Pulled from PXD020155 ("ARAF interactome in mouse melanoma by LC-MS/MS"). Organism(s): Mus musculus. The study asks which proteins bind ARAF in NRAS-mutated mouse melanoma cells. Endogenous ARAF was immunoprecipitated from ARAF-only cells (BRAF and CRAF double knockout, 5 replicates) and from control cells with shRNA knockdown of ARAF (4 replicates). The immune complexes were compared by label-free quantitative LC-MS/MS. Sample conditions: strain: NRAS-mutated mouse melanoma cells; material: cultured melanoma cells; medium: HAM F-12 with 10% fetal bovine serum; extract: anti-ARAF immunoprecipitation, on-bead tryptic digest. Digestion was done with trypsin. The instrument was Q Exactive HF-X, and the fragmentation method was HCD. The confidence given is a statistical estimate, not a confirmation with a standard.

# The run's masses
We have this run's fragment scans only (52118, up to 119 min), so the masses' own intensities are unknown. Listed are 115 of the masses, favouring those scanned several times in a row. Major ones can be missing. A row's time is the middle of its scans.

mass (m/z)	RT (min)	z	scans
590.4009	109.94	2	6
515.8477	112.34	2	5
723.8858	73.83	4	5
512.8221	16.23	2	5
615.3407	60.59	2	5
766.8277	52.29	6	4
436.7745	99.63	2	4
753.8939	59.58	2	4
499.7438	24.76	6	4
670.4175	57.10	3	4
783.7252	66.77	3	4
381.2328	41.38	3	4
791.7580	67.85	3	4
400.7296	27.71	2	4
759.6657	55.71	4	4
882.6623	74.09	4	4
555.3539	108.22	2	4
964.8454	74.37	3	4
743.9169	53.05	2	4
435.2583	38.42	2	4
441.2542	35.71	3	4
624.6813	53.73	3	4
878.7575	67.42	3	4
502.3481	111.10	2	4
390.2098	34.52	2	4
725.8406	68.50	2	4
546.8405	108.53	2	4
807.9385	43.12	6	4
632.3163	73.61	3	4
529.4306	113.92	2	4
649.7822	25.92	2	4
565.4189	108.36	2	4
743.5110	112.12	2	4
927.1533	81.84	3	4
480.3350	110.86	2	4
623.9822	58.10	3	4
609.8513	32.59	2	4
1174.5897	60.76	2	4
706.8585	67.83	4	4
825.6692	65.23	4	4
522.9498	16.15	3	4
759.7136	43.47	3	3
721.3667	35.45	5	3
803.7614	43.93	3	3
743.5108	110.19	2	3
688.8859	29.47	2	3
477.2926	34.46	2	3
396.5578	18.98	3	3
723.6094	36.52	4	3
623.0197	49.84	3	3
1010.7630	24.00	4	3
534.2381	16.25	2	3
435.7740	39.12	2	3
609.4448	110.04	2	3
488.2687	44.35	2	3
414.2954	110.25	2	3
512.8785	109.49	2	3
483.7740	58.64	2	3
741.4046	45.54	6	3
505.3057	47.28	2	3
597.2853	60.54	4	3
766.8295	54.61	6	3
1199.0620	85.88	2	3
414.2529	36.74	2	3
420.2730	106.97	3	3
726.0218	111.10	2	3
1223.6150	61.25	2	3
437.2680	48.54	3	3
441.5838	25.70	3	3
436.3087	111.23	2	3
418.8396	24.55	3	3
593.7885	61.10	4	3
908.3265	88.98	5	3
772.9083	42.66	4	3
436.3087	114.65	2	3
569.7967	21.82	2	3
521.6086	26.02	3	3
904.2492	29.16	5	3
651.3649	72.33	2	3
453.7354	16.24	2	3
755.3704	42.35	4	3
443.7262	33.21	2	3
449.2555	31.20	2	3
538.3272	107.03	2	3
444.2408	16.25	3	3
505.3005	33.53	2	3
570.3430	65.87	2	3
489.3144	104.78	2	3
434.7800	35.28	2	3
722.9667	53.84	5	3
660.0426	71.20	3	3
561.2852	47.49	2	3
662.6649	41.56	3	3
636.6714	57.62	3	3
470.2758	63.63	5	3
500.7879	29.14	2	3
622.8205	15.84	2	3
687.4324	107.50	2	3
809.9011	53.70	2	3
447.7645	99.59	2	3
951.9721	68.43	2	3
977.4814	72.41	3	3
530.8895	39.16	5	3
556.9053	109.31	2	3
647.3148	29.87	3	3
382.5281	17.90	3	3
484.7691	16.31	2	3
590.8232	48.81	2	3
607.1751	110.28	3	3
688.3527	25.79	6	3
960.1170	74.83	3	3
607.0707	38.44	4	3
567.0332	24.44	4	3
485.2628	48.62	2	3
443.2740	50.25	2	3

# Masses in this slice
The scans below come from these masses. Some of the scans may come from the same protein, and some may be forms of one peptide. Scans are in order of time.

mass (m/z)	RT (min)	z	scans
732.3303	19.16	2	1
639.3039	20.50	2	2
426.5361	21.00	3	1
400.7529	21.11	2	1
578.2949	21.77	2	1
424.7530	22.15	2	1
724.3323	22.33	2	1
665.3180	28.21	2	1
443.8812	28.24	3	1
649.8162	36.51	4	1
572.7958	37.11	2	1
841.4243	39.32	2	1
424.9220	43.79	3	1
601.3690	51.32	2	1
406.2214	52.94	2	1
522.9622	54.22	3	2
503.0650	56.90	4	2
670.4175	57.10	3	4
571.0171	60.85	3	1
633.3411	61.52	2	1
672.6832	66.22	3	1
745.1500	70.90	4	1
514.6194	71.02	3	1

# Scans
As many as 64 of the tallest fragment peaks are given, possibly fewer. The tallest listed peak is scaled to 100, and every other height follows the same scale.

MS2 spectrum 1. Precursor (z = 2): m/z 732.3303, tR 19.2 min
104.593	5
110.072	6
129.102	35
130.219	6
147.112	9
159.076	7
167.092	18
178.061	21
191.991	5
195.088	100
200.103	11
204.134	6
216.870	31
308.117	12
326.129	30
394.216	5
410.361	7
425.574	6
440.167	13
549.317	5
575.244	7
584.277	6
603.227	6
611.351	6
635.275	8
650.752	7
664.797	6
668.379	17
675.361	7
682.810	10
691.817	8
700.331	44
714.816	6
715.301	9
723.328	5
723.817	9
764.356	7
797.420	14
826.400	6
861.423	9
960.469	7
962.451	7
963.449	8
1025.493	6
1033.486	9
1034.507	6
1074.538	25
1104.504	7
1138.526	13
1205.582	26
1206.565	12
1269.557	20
Fragment ions:
* 147.112 = y(1) +K
* 675.361 = y(6)
* 861.423 = y(8) +EG
* 1138.526 = y(10) +NY
* 1269.557 = y(11) +M
* 195.088 = b(2) +GH
* 326.129 = b(3) +M
* 440.167 = b(4) +N
* 603.227 = b(5) +Y
* 129.102 = y(1)-H2O
* 668.379 = y(7)-CH4SO
* 797.420 = y(8)-CH4SO
* 308.117 = b(3)-H2O
* 650.752 = b(12)-NH3^2
* 167.092 = a(2)
* 700.331 = precursor-CH4SO^2
* 723.328 = precursor-H2O^2
* 723.817 = precursor-NH3^2
* 110.072 = immonium H
Best match: GHMNYEGPGM(+15.99)ARK - 0.99
Protein: Serine/threonine-protein kinase WNK1 (Wnk1, P83741)

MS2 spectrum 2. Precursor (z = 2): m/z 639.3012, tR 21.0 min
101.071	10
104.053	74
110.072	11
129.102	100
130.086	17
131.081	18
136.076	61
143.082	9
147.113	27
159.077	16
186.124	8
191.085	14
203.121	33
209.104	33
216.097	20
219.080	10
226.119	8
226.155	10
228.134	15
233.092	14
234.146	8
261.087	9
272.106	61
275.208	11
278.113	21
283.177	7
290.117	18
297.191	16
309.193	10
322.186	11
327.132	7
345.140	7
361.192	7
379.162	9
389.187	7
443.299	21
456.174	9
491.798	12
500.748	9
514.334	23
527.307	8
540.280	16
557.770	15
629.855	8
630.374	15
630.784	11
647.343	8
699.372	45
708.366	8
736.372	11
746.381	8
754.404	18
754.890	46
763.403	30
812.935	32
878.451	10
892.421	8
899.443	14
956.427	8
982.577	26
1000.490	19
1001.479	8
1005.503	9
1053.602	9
Fragment ions:
* 147.113 = y(1) +K
* 234.146 = y(2) +S
* 736.372 = y(6)
* 899.443 = y(7) +Y
* 1000.490 = y(8) +T
* 500.748 = y(8)^2
* 557.770 = y(9)^2 +N
* 278.113 = b(2) +YN
* 379.162 = b(3) +T
* 129.102 = y(1)-H2O
* 130.086 = y(1)-NH3
* 261.087 = b(2)-NH3
* 630.784 = precursor-NH3^2
* 104.053 = immonium M
* 136.076 = immonium Y
Best match: YNTYMRNTSK - 0.99
Protein: Eukaryotic translation initiation factor 3 subunit H (Eif3h, Q91WK2)
Likely interfering peptide: ASMVQSQEAPKQDAPAKK/3 at m/z 638.66, with b(2) 159.077, y(2) 275.208, b(3) 290.117, b(4) 389.187, y(4) 443.299, y(5) 514.334, y(10) 1053.602

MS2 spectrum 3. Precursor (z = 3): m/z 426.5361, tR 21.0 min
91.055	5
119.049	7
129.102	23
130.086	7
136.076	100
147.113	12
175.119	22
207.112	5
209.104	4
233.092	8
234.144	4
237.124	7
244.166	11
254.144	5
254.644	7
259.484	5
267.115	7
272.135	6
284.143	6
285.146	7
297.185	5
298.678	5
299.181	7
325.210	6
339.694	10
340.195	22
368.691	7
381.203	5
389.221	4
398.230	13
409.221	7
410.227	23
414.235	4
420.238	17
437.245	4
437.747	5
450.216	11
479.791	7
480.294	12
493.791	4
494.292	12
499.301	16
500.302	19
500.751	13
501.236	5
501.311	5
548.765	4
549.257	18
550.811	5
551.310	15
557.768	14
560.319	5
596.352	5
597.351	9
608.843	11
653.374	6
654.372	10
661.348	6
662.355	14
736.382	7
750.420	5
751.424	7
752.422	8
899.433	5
Same neutral mass as scan 2, in a different charge state and at about the same time. The peaks in common include that scan's y(1), y(2), y(6), y(7), y(8)^2 and y(9)^2.
Fragment ions:
* 147.113 = y(1) +K
* 234.144 = y(2) +S
* 736.382 = y(6)
* 368.691 = y(6)^2
* 899.433 = y(7) +Y
* 450.216 = y(7)^2
* 500.751 = y(8)^2 +T
* 557.768 = y(9)^2 +N
* 129.102 = y(1)-H2O
* 130.086 = y(1)-NH3
* 548.765 = y(9)-H2O^2
* 549.257 = y(9)-NH3^2
* 136.076 = immonium Y
Best match: YNTYMRNTSK - 0.99
Protein: Eukaryotic translation initiation factor 3 subunit H (Eif3h, Q91WK2)
Likely interfering peptide: RRGGPPGPPINR/3 at m/z 425.25, with y(1) 175.119, y(4) 499.301, y(5) 596.352, y(6) 653.374, y(7) 750.420

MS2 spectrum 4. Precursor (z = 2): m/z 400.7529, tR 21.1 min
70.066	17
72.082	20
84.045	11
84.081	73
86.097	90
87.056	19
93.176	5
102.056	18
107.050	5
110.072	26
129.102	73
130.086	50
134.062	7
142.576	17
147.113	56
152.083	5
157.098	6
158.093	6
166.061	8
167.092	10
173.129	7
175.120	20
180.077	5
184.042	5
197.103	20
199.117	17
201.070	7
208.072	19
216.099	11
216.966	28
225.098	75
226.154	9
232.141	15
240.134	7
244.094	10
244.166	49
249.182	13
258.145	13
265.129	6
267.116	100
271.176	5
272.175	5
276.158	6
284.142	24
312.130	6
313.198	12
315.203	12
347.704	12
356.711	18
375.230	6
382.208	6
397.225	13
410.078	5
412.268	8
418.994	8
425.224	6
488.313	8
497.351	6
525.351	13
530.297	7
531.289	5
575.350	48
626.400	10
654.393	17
Fragment ions:
* 147.113 = y(1) +K
* 276.158 = y(2) +E
* 488.313 = y(4) +VL
* 157.098 = b(2) +GV
* 313.198 = b(3) +R
* 412.268 = b(4) +V
* 525.351 = b(5) +L
* 654.393 = b(6) +E
* 130.086 = y(1)-NH3
* 258.145 = y(2)-H2O
* 626.400 = y(5)-H2O
* 129.102 = a(2)
* 72.082 = immonium V
* 84.045 = immonium E-H2O
* 84.081 = immonium K-NH3
* 86.097 = immonium L/I
* 102.056 = immonium E
Best match: GVRVLEK - 0.95
Protein: Actin-related protein 2 (Actr2, P61161)

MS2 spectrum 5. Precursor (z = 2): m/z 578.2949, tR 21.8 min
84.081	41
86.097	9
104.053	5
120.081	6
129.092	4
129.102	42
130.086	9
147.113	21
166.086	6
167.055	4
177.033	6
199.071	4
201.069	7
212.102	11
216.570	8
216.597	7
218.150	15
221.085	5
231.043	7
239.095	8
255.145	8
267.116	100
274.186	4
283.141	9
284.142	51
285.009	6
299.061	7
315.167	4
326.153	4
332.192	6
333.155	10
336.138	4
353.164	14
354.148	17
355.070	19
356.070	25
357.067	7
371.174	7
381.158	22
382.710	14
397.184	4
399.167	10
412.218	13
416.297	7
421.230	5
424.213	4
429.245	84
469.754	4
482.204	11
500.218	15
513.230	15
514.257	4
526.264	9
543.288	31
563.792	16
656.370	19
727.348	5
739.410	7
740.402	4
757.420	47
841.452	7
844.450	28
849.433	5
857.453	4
Fragment ions: nothing assigned
Best match: unassigned

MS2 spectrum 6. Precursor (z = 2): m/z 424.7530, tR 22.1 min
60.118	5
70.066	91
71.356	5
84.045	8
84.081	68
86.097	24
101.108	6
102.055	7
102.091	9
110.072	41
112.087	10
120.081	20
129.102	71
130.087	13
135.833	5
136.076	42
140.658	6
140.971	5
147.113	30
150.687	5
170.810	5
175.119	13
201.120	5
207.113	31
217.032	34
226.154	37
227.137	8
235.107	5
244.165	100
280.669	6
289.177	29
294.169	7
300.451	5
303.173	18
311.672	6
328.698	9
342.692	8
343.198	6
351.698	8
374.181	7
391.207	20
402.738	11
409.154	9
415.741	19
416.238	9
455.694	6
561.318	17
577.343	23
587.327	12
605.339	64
Fragment ions:
* 147.113 = y(1) +K
* 244.165 = y(2) +P
* 235.107 = b(2) +AY
* 391.207 = b(3) +R
* 605.339 = b(5) +LT
* 303.173 = b(5)^2
* 351.698 = b(6)^2 +P
* 129.102 = y(1)-H2O
* 130.087 = y(1)-NH3
* 226.154 = y(2)-H2O
* 227.137 = y(2)-NH3
* 374.181 = b(3)-NH3
* 587.327 = b(5)-H2O
* 294.169 = b(5)-H2O^2
* 342.692 = b(6)-H2O^2
* 207.113 = a(2)
* 577.343 = a(5)
* 416.238 = precursor-NH3^2
* 70.066 = immonium P
* 84.081 = immonium K-NH3
* 86.097 = immonium L/I
* 101.108 = immonium K
* 112.087 = immonium R-NH3
* 136.076 = immonium Y
Best match: AYRLTPK - 0.75
Protein: Eukaryotic translation initiation factor 3 subunit H (Eif3h, Q91WK2), if the peptide is right

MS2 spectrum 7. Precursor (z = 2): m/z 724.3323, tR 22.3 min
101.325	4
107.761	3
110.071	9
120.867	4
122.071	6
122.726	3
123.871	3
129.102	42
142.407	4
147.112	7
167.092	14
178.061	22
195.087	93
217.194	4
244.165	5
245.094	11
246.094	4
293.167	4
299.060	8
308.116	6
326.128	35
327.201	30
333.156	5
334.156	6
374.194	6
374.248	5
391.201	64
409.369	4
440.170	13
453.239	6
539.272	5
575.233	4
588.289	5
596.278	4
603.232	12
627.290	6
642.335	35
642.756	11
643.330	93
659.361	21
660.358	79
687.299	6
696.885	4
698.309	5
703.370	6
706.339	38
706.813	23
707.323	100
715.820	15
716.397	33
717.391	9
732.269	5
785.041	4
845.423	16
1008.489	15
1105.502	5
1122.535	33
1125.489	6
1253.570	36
Against scan 1, this peptide measures about 16.00 Da lighter. The peaks in common include scan 1's b(2), b(3), b(4), b(5) and y(1). Shifted by that mass: scan 1's y(6) to 659.361, y(8) to 845.423, y(10) to 1122.535, y(11) to 1253.570.
Fragment ions:
* 147.112 = y(1) +K
* 374.248 = y(3) +AR
* 659.361 = y(6) +PGM
* 716.397 = y(7) +G
* 845.423 = y(8) +E
* 1008.489 = y(9) +Y
* 1122.535 = y(10) +N
* 1253.570 = y(11) +M
* 627.290 = y(11)^2
* 195.087 = b(2) +GH
* 326.128 = b(3) +M
* 440.170 = b(4) +N
* 603.232 = b(5) +Y
* 732.269 = b(6) +E
* 129.102 = y(1)-H2O
* 642.335 = y(6)-NH3
* 1105.502 = y(10)-NH3
* 687.299 = y(12)-NH3^2
* 308.116 = b(3)-H2O
* 642.756 = b(12)-NH3^2
* 167.092 = a(2)
* 575.233 = a(5)
* 715.820 = precursor-NH3^2
* 110.071 = immonium H
Best match: GHMNYEGPGMARK - 0.99
Protein: Serine/threonine-protein kinase WNK1 (Wnk1, P83741)

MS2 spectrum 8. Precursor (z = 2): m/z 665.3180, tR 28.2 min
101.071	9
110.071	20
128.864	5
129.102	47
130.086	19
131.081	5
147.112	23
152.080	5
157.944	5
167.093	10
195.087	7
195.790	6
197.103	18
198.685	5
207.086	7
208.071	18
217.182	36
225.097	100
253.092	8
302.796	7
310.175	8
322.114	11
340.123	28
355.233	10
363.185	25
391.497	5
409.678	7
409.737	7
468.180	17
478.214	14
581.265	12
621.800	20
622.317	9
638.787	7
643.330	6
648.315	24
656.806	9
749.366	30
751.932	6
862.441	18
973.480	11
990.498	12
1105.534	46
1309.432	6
Fragment ions:
* 147.112 = y(1) +K
* 363.185 = y(3) +SE
* 478.214 = y(4) +D
* 648.315 = y(6) +GL
* 749.366 = y(7) +T
* 862.441 = y(8) +L
* 990.498 = y(9) +Q
* 1105.534 = y(10) +D
* 621.800 = y(11)^2 +H
* 225.097 = b(2) +SH
* 340.123 = b(3) +D
* 468.180 = b(4) +Q
* 581.265 = b(5) +L
* 129.102 = y(1)-H2O
* 130.086 = y(1)-NH3
* 973.480 = y(9)-NH3
* 207.086 = b(2)-H2O
* 322.114 = b(3)-H2O
* 197.103 = a(2)
* 656.806 = precursor-NH3^2
* 253.092 = internal HD
* 101.071 = immonium Q
* 110.071 = immonium H
Best match: SHDQLTGLDSEK - 0.99
Protein: Kinesin-like protein KIF1C (Kif1c, O35071)

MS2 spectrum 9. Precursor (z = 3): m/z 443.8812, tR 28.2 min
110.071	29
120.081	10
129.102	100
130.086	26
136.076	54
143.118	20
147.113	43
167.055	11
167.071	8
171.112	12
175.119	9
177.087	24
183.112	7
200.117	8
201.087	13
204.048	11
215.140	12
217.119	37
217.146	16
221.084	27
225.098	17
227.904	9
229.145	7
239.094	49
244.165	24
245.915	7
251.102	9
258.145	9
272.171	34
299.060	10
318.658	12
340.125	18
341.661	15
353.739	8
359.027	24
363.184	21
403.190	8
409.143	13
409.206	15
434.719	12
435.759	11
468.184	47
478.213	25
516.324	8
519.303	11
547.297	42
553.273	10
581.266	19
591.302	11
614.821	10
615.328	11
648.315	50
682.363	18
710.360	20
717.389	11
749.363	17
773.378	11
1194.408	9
The same neutral mass as scan 8, in a different charge state and at about the same time. Recurring here: scan 8's b(3), b(4), b(5), y(1), y(3), y(4), y(6) and y(7).
Fragment ions:
* 147.113 = y(1) +K
* 363.184 = y(3) +SE
* 478.213 = y(4) +D
* 591.302 = y(5) +L
* 648.315 = y(6) +G
* 749.363 = y(7) +T
* 553.273 = y(10)^2 +DQL
* 225.098 = b(2) +SH
* 340.125 = b(3) +D
* 468.184 = b(4) +Q
* 581.266 = b(5) +L
* 341.661 = b(6)^2 +T
* 129.102 = y(1)-H2O
* 130.086 = y(1)-NH3
* 258.145 = y(2)-H2O
* 110.071 = immonium H
Best match: SHDQLTGLDSEK - 0.99
Protein: Kinesin-like protein KIF1C (Kif1c, O35071)

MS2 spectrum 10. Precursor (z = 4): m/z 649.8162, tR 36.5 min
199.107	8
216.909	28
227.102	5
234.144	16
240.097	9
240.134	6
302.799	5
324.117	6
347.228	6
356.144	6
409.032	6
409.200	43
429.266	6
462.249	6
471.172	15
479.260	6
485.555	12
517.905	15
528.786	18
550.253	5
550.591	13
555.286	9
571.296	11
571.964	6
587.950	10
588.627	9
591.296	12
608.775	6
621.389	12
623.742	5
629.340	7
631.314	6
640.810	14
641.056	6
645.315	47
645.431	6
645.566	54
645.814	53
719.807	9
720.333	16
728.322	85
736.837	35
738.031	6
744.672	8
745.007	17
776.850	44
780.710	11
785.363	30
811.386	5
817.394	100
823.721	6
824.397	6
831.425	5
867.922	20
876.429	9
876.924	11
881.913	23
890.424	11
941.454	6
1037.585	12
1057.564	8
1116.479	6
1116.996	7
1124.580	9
Fragment ions:
* 234.144 = y(2) +SK
* 347.228 = y(3) +L
* 462.249 = y(4) +D
* 591.296 = y(5) +E
* 720.333 = y(6) +E
* 817.394 = y(7) +P
* 409.200 = y(7)^2
* 1124.580 = y(10) +PPL
* 780.710 = y(20)^3
* 736.837 = b(12)^2
* 785.363 = b(13)^2 +P
* 890.424 = b(15)^2 +PL
* 240.097 = b(2)-NH3
* 728.322 = b(12)-NH3^2
* 776.850 = b(13)-NH3^2
* 881.913 = b(15)-NH3^2
* 1116.996 = b(19)-NH3^2
* 645.315 = precursor-H2O^4
* 645.566 = precursor-NH3^4
* 199.107 = internal EP-CO
* 227.102 = internal EP
* 356.144 = internal PEE
* 471.172 = internal PEED
* 645.814 = precursor-NH3^4 isotope
Best match: QQENMQRQSRGEPPLPEEDLSK - 0.90
Protein: Eukaryotic translation initiation factor 3 subunit H (Eif3h, Q91WK2)

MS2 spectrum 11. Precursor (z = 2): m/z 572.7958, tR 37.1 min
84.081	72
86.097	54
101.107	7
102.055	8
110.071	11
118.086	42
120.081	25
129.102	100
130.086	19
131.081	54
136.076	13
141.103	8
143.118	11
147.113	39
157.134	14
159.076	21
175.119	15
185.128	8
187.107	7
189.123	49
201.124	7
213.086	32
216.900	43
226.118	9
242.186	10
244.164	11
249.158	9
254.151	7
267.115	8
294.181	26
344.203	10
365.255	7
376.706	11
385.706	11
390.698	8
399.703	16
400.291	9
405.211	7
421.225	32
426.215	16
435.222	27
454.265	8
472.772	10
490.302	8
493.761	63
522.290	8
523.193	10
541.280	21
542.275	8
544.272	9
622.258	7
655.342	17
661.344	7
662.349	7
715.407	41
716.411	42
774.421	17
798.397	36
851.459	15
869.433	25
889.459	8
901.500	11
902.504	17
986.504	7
Fragment ions:
* 118.086 = y(1) +V
* 189.123 = y(2) +A
* 661.344 = y(7)
* 774.421 = y(8) +L
* 889.459 = y(9) +D
* 986.504 = y(10) +P
* 493.761 = y(10)^2
* 159.076 = b(2) +SA
* 131.081 = a(2)
* 454.265 = internal PDLK
* 84.081 = immonium K-NH3
* 86.097 = immonium L/I
* 101.107 = immonium K
* 102.055 = immonium E
Best match: SAPDLKESGAAV - 0.95
Protein: Kinesin-like protein KIF1C (Kif1c, O35071)

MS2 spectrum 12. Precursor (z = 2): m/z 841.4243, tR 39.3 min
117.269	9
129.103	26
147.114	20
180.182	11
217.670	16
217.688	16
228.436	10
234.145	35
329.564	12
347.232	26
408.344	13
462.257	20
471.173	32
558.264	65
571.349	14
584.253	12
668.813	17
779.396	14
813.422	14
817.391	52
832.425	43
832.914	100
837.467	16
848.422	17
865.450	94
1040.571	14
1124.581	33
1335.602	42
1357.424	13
Compared with scan 10, the neutral mass is about 914.40 Da lighter. Recurring here: scan 10's y(2), y(3), y(4), y(7) and y(10).
Fragment ions:
* 147.114 = y(1) +K
* 234.145 = y(2) +S
* 347.232 = y(3) +L
* 462.257 = y(4) +D
* 817.391 = y(7) +PEE
* 1124.581 = y(10) +PPL
* 558.264 = b(5)
* 865.450 = b(8) +PPL
* 1335.602 = b(12)
* 129.103 = y(1)-H2O
* 848.422 = b(8)-NH3
* 832.425 = precursor-H2O^2
* 832.914 = precursor-NH3^2
* 471.173 = internal PEED
* 584.253 = internal PEEDL
Best match: QSRGEPPLPEEDLSK - 0.90
Protein: Eukaryotic translation initiation factor 3 subunit H (Eif3h, Q91WK2)

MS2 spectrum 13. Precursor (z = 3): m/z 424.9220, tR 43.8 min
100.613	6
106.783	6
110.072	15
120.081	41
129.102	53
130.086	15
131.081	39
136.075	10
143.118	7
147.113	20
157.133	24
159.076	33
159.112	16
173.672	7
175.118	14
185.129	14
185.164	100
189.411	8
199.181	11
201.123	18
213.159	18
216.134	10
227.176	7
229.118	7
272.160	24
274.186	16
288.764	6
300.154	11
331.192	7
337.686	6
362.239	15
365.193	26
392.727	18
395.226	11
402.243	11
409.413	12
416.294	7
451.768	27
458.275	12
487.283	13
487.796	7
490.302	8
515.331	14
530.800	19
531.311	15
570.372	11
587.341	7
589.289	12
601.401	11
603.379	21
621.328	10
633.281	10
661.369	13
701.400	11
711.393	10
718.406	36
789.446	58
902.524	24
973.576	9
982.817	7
Fragment ions:
* 147.113 = y(1) +K
* 362.239 = y(3) +SK
* 490.302 = y(4) +Q
* 603.379 = y(5) +L
* 718.406 = y(6) +D
* 789.446 = y(7) +A
* 395.226 = y(7)^2
* 902.524 = y(8) +L
* 451.768 = y(8)^2
* 973.576 = y(9) +A
* 487.283 = y(9)^2
* 530.800 = y(10)^2 +S
* 587.341 = y(11)^2 +I
* 213.159 = b(2) +VI
* 129.102 = y(1)-H2O
* 130.086 = y(1)-NH3
* 185.164 = a(2)
* 272.160 = internal ISA
* 300.154 = internal LAD
Best match: VISALADLQSKK - 0.99
Protein: Kinesin-like protein KIF1C (Kif1c, O35071)

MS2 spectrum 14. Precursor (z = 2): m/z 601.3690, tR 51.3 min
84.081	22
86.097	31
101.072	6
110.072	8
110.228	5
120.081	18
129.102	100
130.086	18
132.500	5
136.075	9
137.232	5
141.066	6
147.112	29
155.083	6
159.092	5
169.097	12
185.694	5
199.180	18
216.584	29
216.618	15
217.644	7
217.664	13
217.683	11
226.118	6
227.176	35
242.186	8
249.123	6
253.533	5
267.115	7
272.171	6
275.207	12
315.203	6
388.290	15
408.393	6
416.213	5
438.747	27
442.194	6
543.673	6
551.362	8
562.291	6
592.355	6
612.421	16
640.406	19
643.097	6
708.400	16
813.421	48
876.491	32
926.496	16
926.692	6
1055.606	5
Fragment ions:
* 147.112 = y(1) +K
* 315.203 = y(3) +PA
* 708.400 = y(8)
* 876.491 = y(10) +PA
* 438.747 = y(10)^2
* 227.176 = b(2) +LL
* 551.362 = b(6)
* 1055.606 = b(12)
* 129.102 = y(1)-H2O
* 130.086 = y(1)-NH3
* 199.180 = a(2)
* 592.355 = precursor-H2O^2
* 226.118 = internal PAG
* 84.081 = immonium K-NH3
* 86.097 = immonium L/I
Best match: LLVPAGPAPAPAK - 0.80
Protein: TATA-box binding protein associated factor 4 (Taf4, E9QAP7), if the peptide is right

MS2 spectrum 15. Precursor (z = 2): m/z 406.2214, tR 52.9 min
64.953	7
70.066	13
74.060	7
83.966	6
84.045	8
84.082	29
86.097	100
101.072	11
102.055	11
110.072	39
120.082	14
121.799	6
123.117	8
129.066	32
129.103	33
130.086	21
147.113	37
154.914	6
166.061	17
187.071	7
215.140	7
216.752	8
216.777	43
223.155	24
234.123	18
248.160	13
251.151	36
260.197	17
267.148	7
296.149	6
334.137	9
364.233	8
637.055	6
Fragment ions: nothing assigned
Best match: none found

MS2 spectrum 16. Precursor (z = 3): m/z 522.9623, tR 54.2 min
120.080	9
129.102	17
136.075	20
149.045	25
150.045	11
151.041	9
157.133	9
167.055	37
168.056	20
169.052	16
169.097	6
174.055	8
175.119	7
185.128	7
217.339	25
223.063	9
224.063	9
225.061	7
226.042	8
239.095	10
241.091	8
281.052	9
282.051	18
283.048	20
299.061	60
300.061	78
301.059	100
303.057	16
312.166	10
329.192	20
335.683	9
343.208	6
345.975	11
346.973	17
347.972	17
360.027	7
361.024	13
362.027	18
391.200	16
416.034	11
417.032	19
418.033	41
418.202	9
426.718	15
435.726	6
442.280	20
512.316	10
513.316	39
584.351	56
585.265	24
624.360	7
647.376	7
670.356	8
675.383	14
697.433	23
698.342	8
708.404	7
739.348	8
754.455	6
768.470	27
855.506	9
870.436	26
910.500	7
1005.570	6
Fragment ions:
* 175.119 = y(1) +R
* 329.192 = y(3) +GP
* 442.280 = y(4) +I
* 513.316 = y(5) +A
* 584.351 = y(6) +A
* 697.433 = y(7) +L
* 768.470 = y(8) +A
* 585.265 = b(5)
* 870.436 = b(8) +LTA
* 435.726 = b(8)^2
* 312.166 = y(3)-NH3
* 391.200 = b(7)-H2O^2
* 426.718 = b(8)-H2O^2
Best match: QRDANLTALAAIGPR - 0.99
Protein: TATA-box binding protein associated factor 4 (Taf4, E9QAP7)

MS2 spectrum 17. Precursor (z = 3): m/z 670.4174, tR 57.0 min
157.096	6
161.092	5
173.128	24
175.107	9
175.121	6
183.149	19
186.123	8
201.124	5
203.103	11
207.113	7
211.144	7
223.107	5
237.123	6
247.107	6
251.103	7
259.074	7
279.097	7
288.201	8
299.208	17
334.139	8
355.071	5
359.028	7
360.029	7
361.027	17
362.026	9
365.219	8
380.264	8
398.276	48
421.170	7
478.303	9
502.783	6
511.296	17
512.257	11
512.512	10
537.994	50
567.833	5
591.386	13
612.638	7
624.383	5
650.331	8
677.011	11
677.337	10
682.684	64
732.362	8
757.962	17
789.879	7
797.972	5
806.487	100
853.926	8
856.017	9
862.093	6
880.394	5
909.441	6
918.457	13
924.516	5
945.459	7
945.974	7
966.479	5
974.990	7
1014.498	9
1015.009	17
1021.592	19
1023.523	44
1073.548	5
Fragment ions:
* 175.121 = y(1) +R
* 1021.592 = y(10)
* 511.296 = y(10)^2
* 567.833 = y(11)^2 +I
* 624.383 = y(12)^2 +I
* 757.962 = y(15)^2 +PAV
* 806.487 = y(16)^2 +P
* 856.017 = y(17)^2 +V
* 299.208 = b(3) +LGK
* 398.276 = b(4) +V
* 502.783 = y(10)-NH3^2
* 797.972 = y(16)-NH3^2
* 380.264 = b(4)-H2O
* 478.303 = b(5)-NH3
* 365.219 = internal VPPA
* 591.386 = internal PPAVII
Best match: LGKVPPAVIIPPAAPLSGRR - 0.90
Protein: Serine/threonine-protein kinase WNK1 (Wnk1, P83741)

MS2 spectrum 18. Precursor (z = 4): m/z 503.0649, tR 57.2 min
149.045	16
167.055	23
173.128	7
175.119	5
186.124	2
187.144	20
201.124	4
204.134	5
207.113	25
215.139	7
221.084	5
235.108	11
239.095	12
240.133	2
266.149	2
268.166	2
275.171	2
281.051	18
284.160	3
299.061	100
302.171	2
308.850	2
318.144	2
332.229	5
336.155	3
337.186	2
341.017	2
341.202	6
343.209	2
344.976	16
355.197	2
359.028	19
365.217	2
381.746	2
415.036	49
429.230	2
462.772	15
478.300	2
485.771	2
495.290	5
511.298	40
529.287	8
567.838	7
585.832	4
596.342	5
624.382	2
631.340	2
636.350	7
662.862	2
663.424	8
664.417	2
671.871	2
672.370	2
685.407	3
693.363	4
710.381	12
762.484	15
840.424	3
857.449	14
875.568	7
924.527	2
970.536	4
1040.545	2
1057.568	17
The same neutral mass as scan 17, in a different charge state and at about the same time. The peaks in common include that scan's y(1), y(10)^2, y(11)^2 and y(12)^2.
Fragment ions:
* 175.119 = y(1) +R
* 685.407 = y(6)
* 343.209 = y(6)^2
* 924.527 = y(9) +PAA
* 462.772 = y(9)^2
* 308.850 = y(9)^3
* 511.298 = y(10)^2 +P
* 341.202 = y(10)^3
* 567.838 = y(11)^2 +I
* 624.382 = y(12)^2 +I
* 663.424 = b(7)
* 762.484 = b(8) +V
* 381.746 = b(8)^2
* 875.568 = b(9) +I
* 478.300 = b(5)-NH3
Best match: LGKVPPAVIIPPAAPLSGRR - 0.90
Protein: Serine/threonine-protein kinase WNK1 (Wnk1, P83741)
Likely interfering peptide: YATLSLFNTYKGK/3 at m/z 502.60, with y(2) 204.134, b(2) 235.108, y(3) 332.229, b(3) 336.155, y(4) 495.290, y(5) 596.342, y(6) 710.381, y(7) 857.449, y(8) 970.536, y(9) 1057.568

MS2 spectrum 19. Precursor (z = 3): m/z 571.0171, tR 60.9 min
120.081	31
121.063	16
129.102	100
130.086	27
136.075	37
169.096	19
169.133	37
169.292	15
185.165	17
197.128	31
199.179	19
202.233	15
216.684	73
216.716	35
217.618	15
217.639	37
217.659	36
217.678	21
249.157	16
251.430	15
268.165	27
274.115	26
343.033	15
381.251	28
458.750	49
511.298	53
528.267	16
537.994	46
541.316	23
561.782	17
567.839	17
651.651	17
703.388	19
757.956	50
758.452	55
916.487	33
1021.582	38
Compared with scan 17, this peptide measures about 298.20 Da lighter. Recurring here: that scan's y(10), y(10)^2, y(11)^2 and y(15)^2.
Fragment ions:
* 1021.582 = y(10)
* 511.298 = y(10)^2
* 567.839 = y(11)^2 +I
* 757.956 = y(15)^2
* 537.994 = y(16)^3 +P
* 197.128 = b(2) +VP
* 169.133 = a(2)
* 758.452 = y(15)^2 isotope
Best match: VPPAVIIPPAAPLSGRR - 0.60
Protein: Serine/threonine-protein kinase WNK1 (Wnk1, P83741), if the peptide is right

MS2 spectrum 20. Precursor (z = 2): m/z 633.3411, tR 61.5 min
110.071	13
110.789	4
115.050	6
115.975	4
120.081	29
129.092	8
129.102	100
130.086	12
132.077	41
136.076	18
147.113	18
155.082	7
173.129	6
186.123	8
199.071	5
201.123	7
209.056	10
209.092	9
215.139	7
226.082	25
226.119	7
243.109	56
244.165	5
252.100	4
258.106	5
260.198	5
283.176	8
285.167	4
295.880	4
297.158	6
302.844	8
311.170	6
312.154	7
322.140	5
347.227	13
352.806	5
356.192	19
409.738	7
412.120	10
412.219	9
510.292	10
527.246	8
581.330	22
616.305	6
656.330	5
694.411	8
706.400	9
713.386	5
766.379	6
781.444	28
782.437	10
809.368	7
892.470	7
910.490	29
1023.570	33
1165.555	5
Fragment ions:
* 147.113 = y(1) +K
* 260.198 = y(2) +L
* 347.227 = y(3) +S
* 510.292 = y(4) +Y
* 910.490 = y(8)
* 1023.570 = y(9) +I
* 243.109 = b(2) +QN
* 356.192 = b(3) +I
* 129.102 = y(1)-H2O
* 130.086 = y(1)-NH3
* 311.170 = y(5)-H2O^2
* 892.470 = y(8)-H2O
* 226.082 = b(2)-NH3
* 136.076 = immonium Y
Best match: QNIGITEYSLK - 0.55; alternatively QNGIITEYSLK - 0.20
These differ by one swap of neighbours.

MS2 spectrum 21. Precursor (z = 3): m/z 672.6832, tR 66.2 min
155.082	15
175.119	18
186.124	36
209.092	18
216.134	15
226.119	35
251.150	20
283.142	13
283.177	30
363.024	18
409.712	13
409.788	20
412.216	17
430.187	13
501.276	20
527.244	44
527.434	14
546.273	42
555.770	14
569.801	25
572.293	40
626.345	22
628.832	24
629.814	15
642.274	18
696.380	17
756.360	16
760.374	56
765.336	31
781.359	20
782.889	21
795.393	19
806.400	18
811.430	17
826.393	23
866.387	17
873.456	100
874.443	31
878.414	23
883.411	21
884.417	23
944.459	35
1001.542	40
Fragment ions:
* 175.119 = y(1) +R
* 546.273 = y(4) +NWA
* 760.374 = y(6) +VD
* 873.456 = y(7) +L
* 1001.542 = y(8) +K
* 501.276 = y(8)^2
* 569.801 = y(9)^2 +H
* 626.345 = y(10)^2 +L
* 944.459 = y(16)^2
* 186.124 = b(2) +KG
* 765.336 = b(7)
* 878.414 = b(8) +L
* 572.293 = b(10)^2 +HK
* 628.832 = b(11)^2 +L
* 782.889 = y(13)-H2O^2
* 251.150 = internal LH
Best match: KGTFTDDLHKLVDNWAR - 0.99
Protein: Serine/threonine-protein kinase WNK1 (Wnk1, P83741)

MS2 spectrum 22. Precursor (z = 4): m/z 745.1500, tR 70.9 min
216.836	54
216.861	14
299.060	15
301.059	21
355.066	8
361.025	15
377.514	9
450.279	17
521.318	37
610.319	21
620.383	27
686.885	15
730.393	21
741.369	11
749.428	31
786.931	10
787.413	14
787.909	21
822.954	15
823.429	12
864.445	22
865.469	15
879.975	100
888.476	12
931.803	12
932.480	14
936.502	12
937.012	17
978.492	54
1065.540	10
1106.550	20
Fragment ions: nothing assigned
Best match: none found

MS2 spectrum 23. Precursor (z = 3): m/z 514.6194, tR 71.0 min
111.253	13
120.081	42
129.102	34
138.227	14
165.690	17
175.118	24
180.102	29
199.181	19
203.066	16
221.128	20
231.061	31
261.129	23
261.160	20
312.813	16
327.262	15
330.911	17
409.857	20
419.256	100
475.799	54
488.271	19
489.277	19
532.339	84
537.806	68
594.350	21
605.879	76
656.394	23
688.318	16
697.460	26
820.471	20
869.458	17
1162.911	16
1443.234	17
Fragment ions:
* 175.118 = y(1) +R
* 419.256 = y(7)^2
* 475.799 = y(8)^2 +L
* 532.339 = y(9)^2 +L
* 605.879 = y(10)^2 +F
* 656.394 = y(11)^2 +T
* 231.061 = b(2) +DD
* 820.471 = y(7)-NH3
* 203.066 = a(2)
* 261.160 = internal FL
* 120.081 = immonium F
Best match: DDTFLLPAPLQRR - 0.99
Protein: TATA-box binding protein associated factor 4 (Taf4, E9QAP7)

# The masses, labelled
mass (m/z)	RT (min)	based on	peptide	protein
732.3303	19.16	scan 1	GHMNYEGPGM(+15.99)ARK	Wnk1
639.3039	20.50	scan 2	YNTYMRNTSK	Eif3h
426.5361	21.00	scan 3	YNTYMRNTSK	Eif3h
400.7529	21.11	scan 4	GVRVLEK	Actr2
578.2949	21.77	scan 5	no label	-
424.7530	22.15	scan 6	AYRLTPK (uncertain)	Eif3h, if the peptide is right
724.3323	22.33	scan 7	GHMNYEGPGMARK	Wnk1
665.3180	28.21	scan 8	SHDQLTGLDSEK	Kif1c
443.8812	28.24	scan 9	SHDQLTGLDSEK	Kif1c
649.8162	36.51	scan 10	QQENMQRQSRGEPPLPEEDLSK	Eif3h
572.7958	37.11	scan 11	SAPDLKESGAAV	Kif1c
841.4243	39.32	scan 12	QSRGEPPLPEEDLSK	Eif3h
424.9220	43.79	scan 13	VISALADLQSKK	Kif1c
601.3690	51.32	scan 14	LLVPAGPAPAPAK (uncertain)	Taf4, if the peptide is right
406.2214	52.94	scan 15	no label	-
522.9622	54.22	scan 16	QRDANLTALAAIGPR	Taf4
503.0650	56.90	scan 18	LGKVPPAVIIPPAAPLSGRR	Wnk1
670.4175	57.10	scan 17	LGKVPPAVIIPPAAPLSGRR	Wnk1
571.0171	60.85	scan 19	VPPAVIIPPAAPLSGRR (uncertain)	Wnk1, if the peptide is right
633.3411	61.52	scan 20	QNIGITEYSLK (uncertain)	-
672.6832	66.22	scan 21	KGTFTDDLHKLVDNWAR	Wnk1
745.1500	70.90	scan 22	no label	-
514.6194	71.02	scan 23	DDTFLLPAPLQRR	Taf4

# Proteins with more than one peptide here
- Scans 1, 7, 17, 18 and 21: 3 peptides of Serine/threonine-protein kinase WNK1 (Wnk1, P83741). These scans cover residues 2100-2119, 2238-2254 and 2267-2279 of its 2377 residues. Scan 19 may belong here too.
- Scans 2, 3, 10 and 12: 3 peptides of Eukaryotic translation initiation factor 3 subunit H (Eif3h, Q91WK2). These scans cover residues 260-269 and 282-303 of its 352 residues. Scan 6 may belong here too.
- Scans 8, 9, 11 and 13: 3 peptides of Kinesin-like protein KIF1C (Kif1c, O35071). These scans cover residues 229-240, 281-292 and 1089-1100 of its 1100 residues.
- Scans 16 and 23: 2 peptides of TATA-box binding protein associated factor 4 (Taf4, E9QAP7). These scans cover residues 826-838 and 958-972 of its 1042 residues. Scan 14 may belong here too.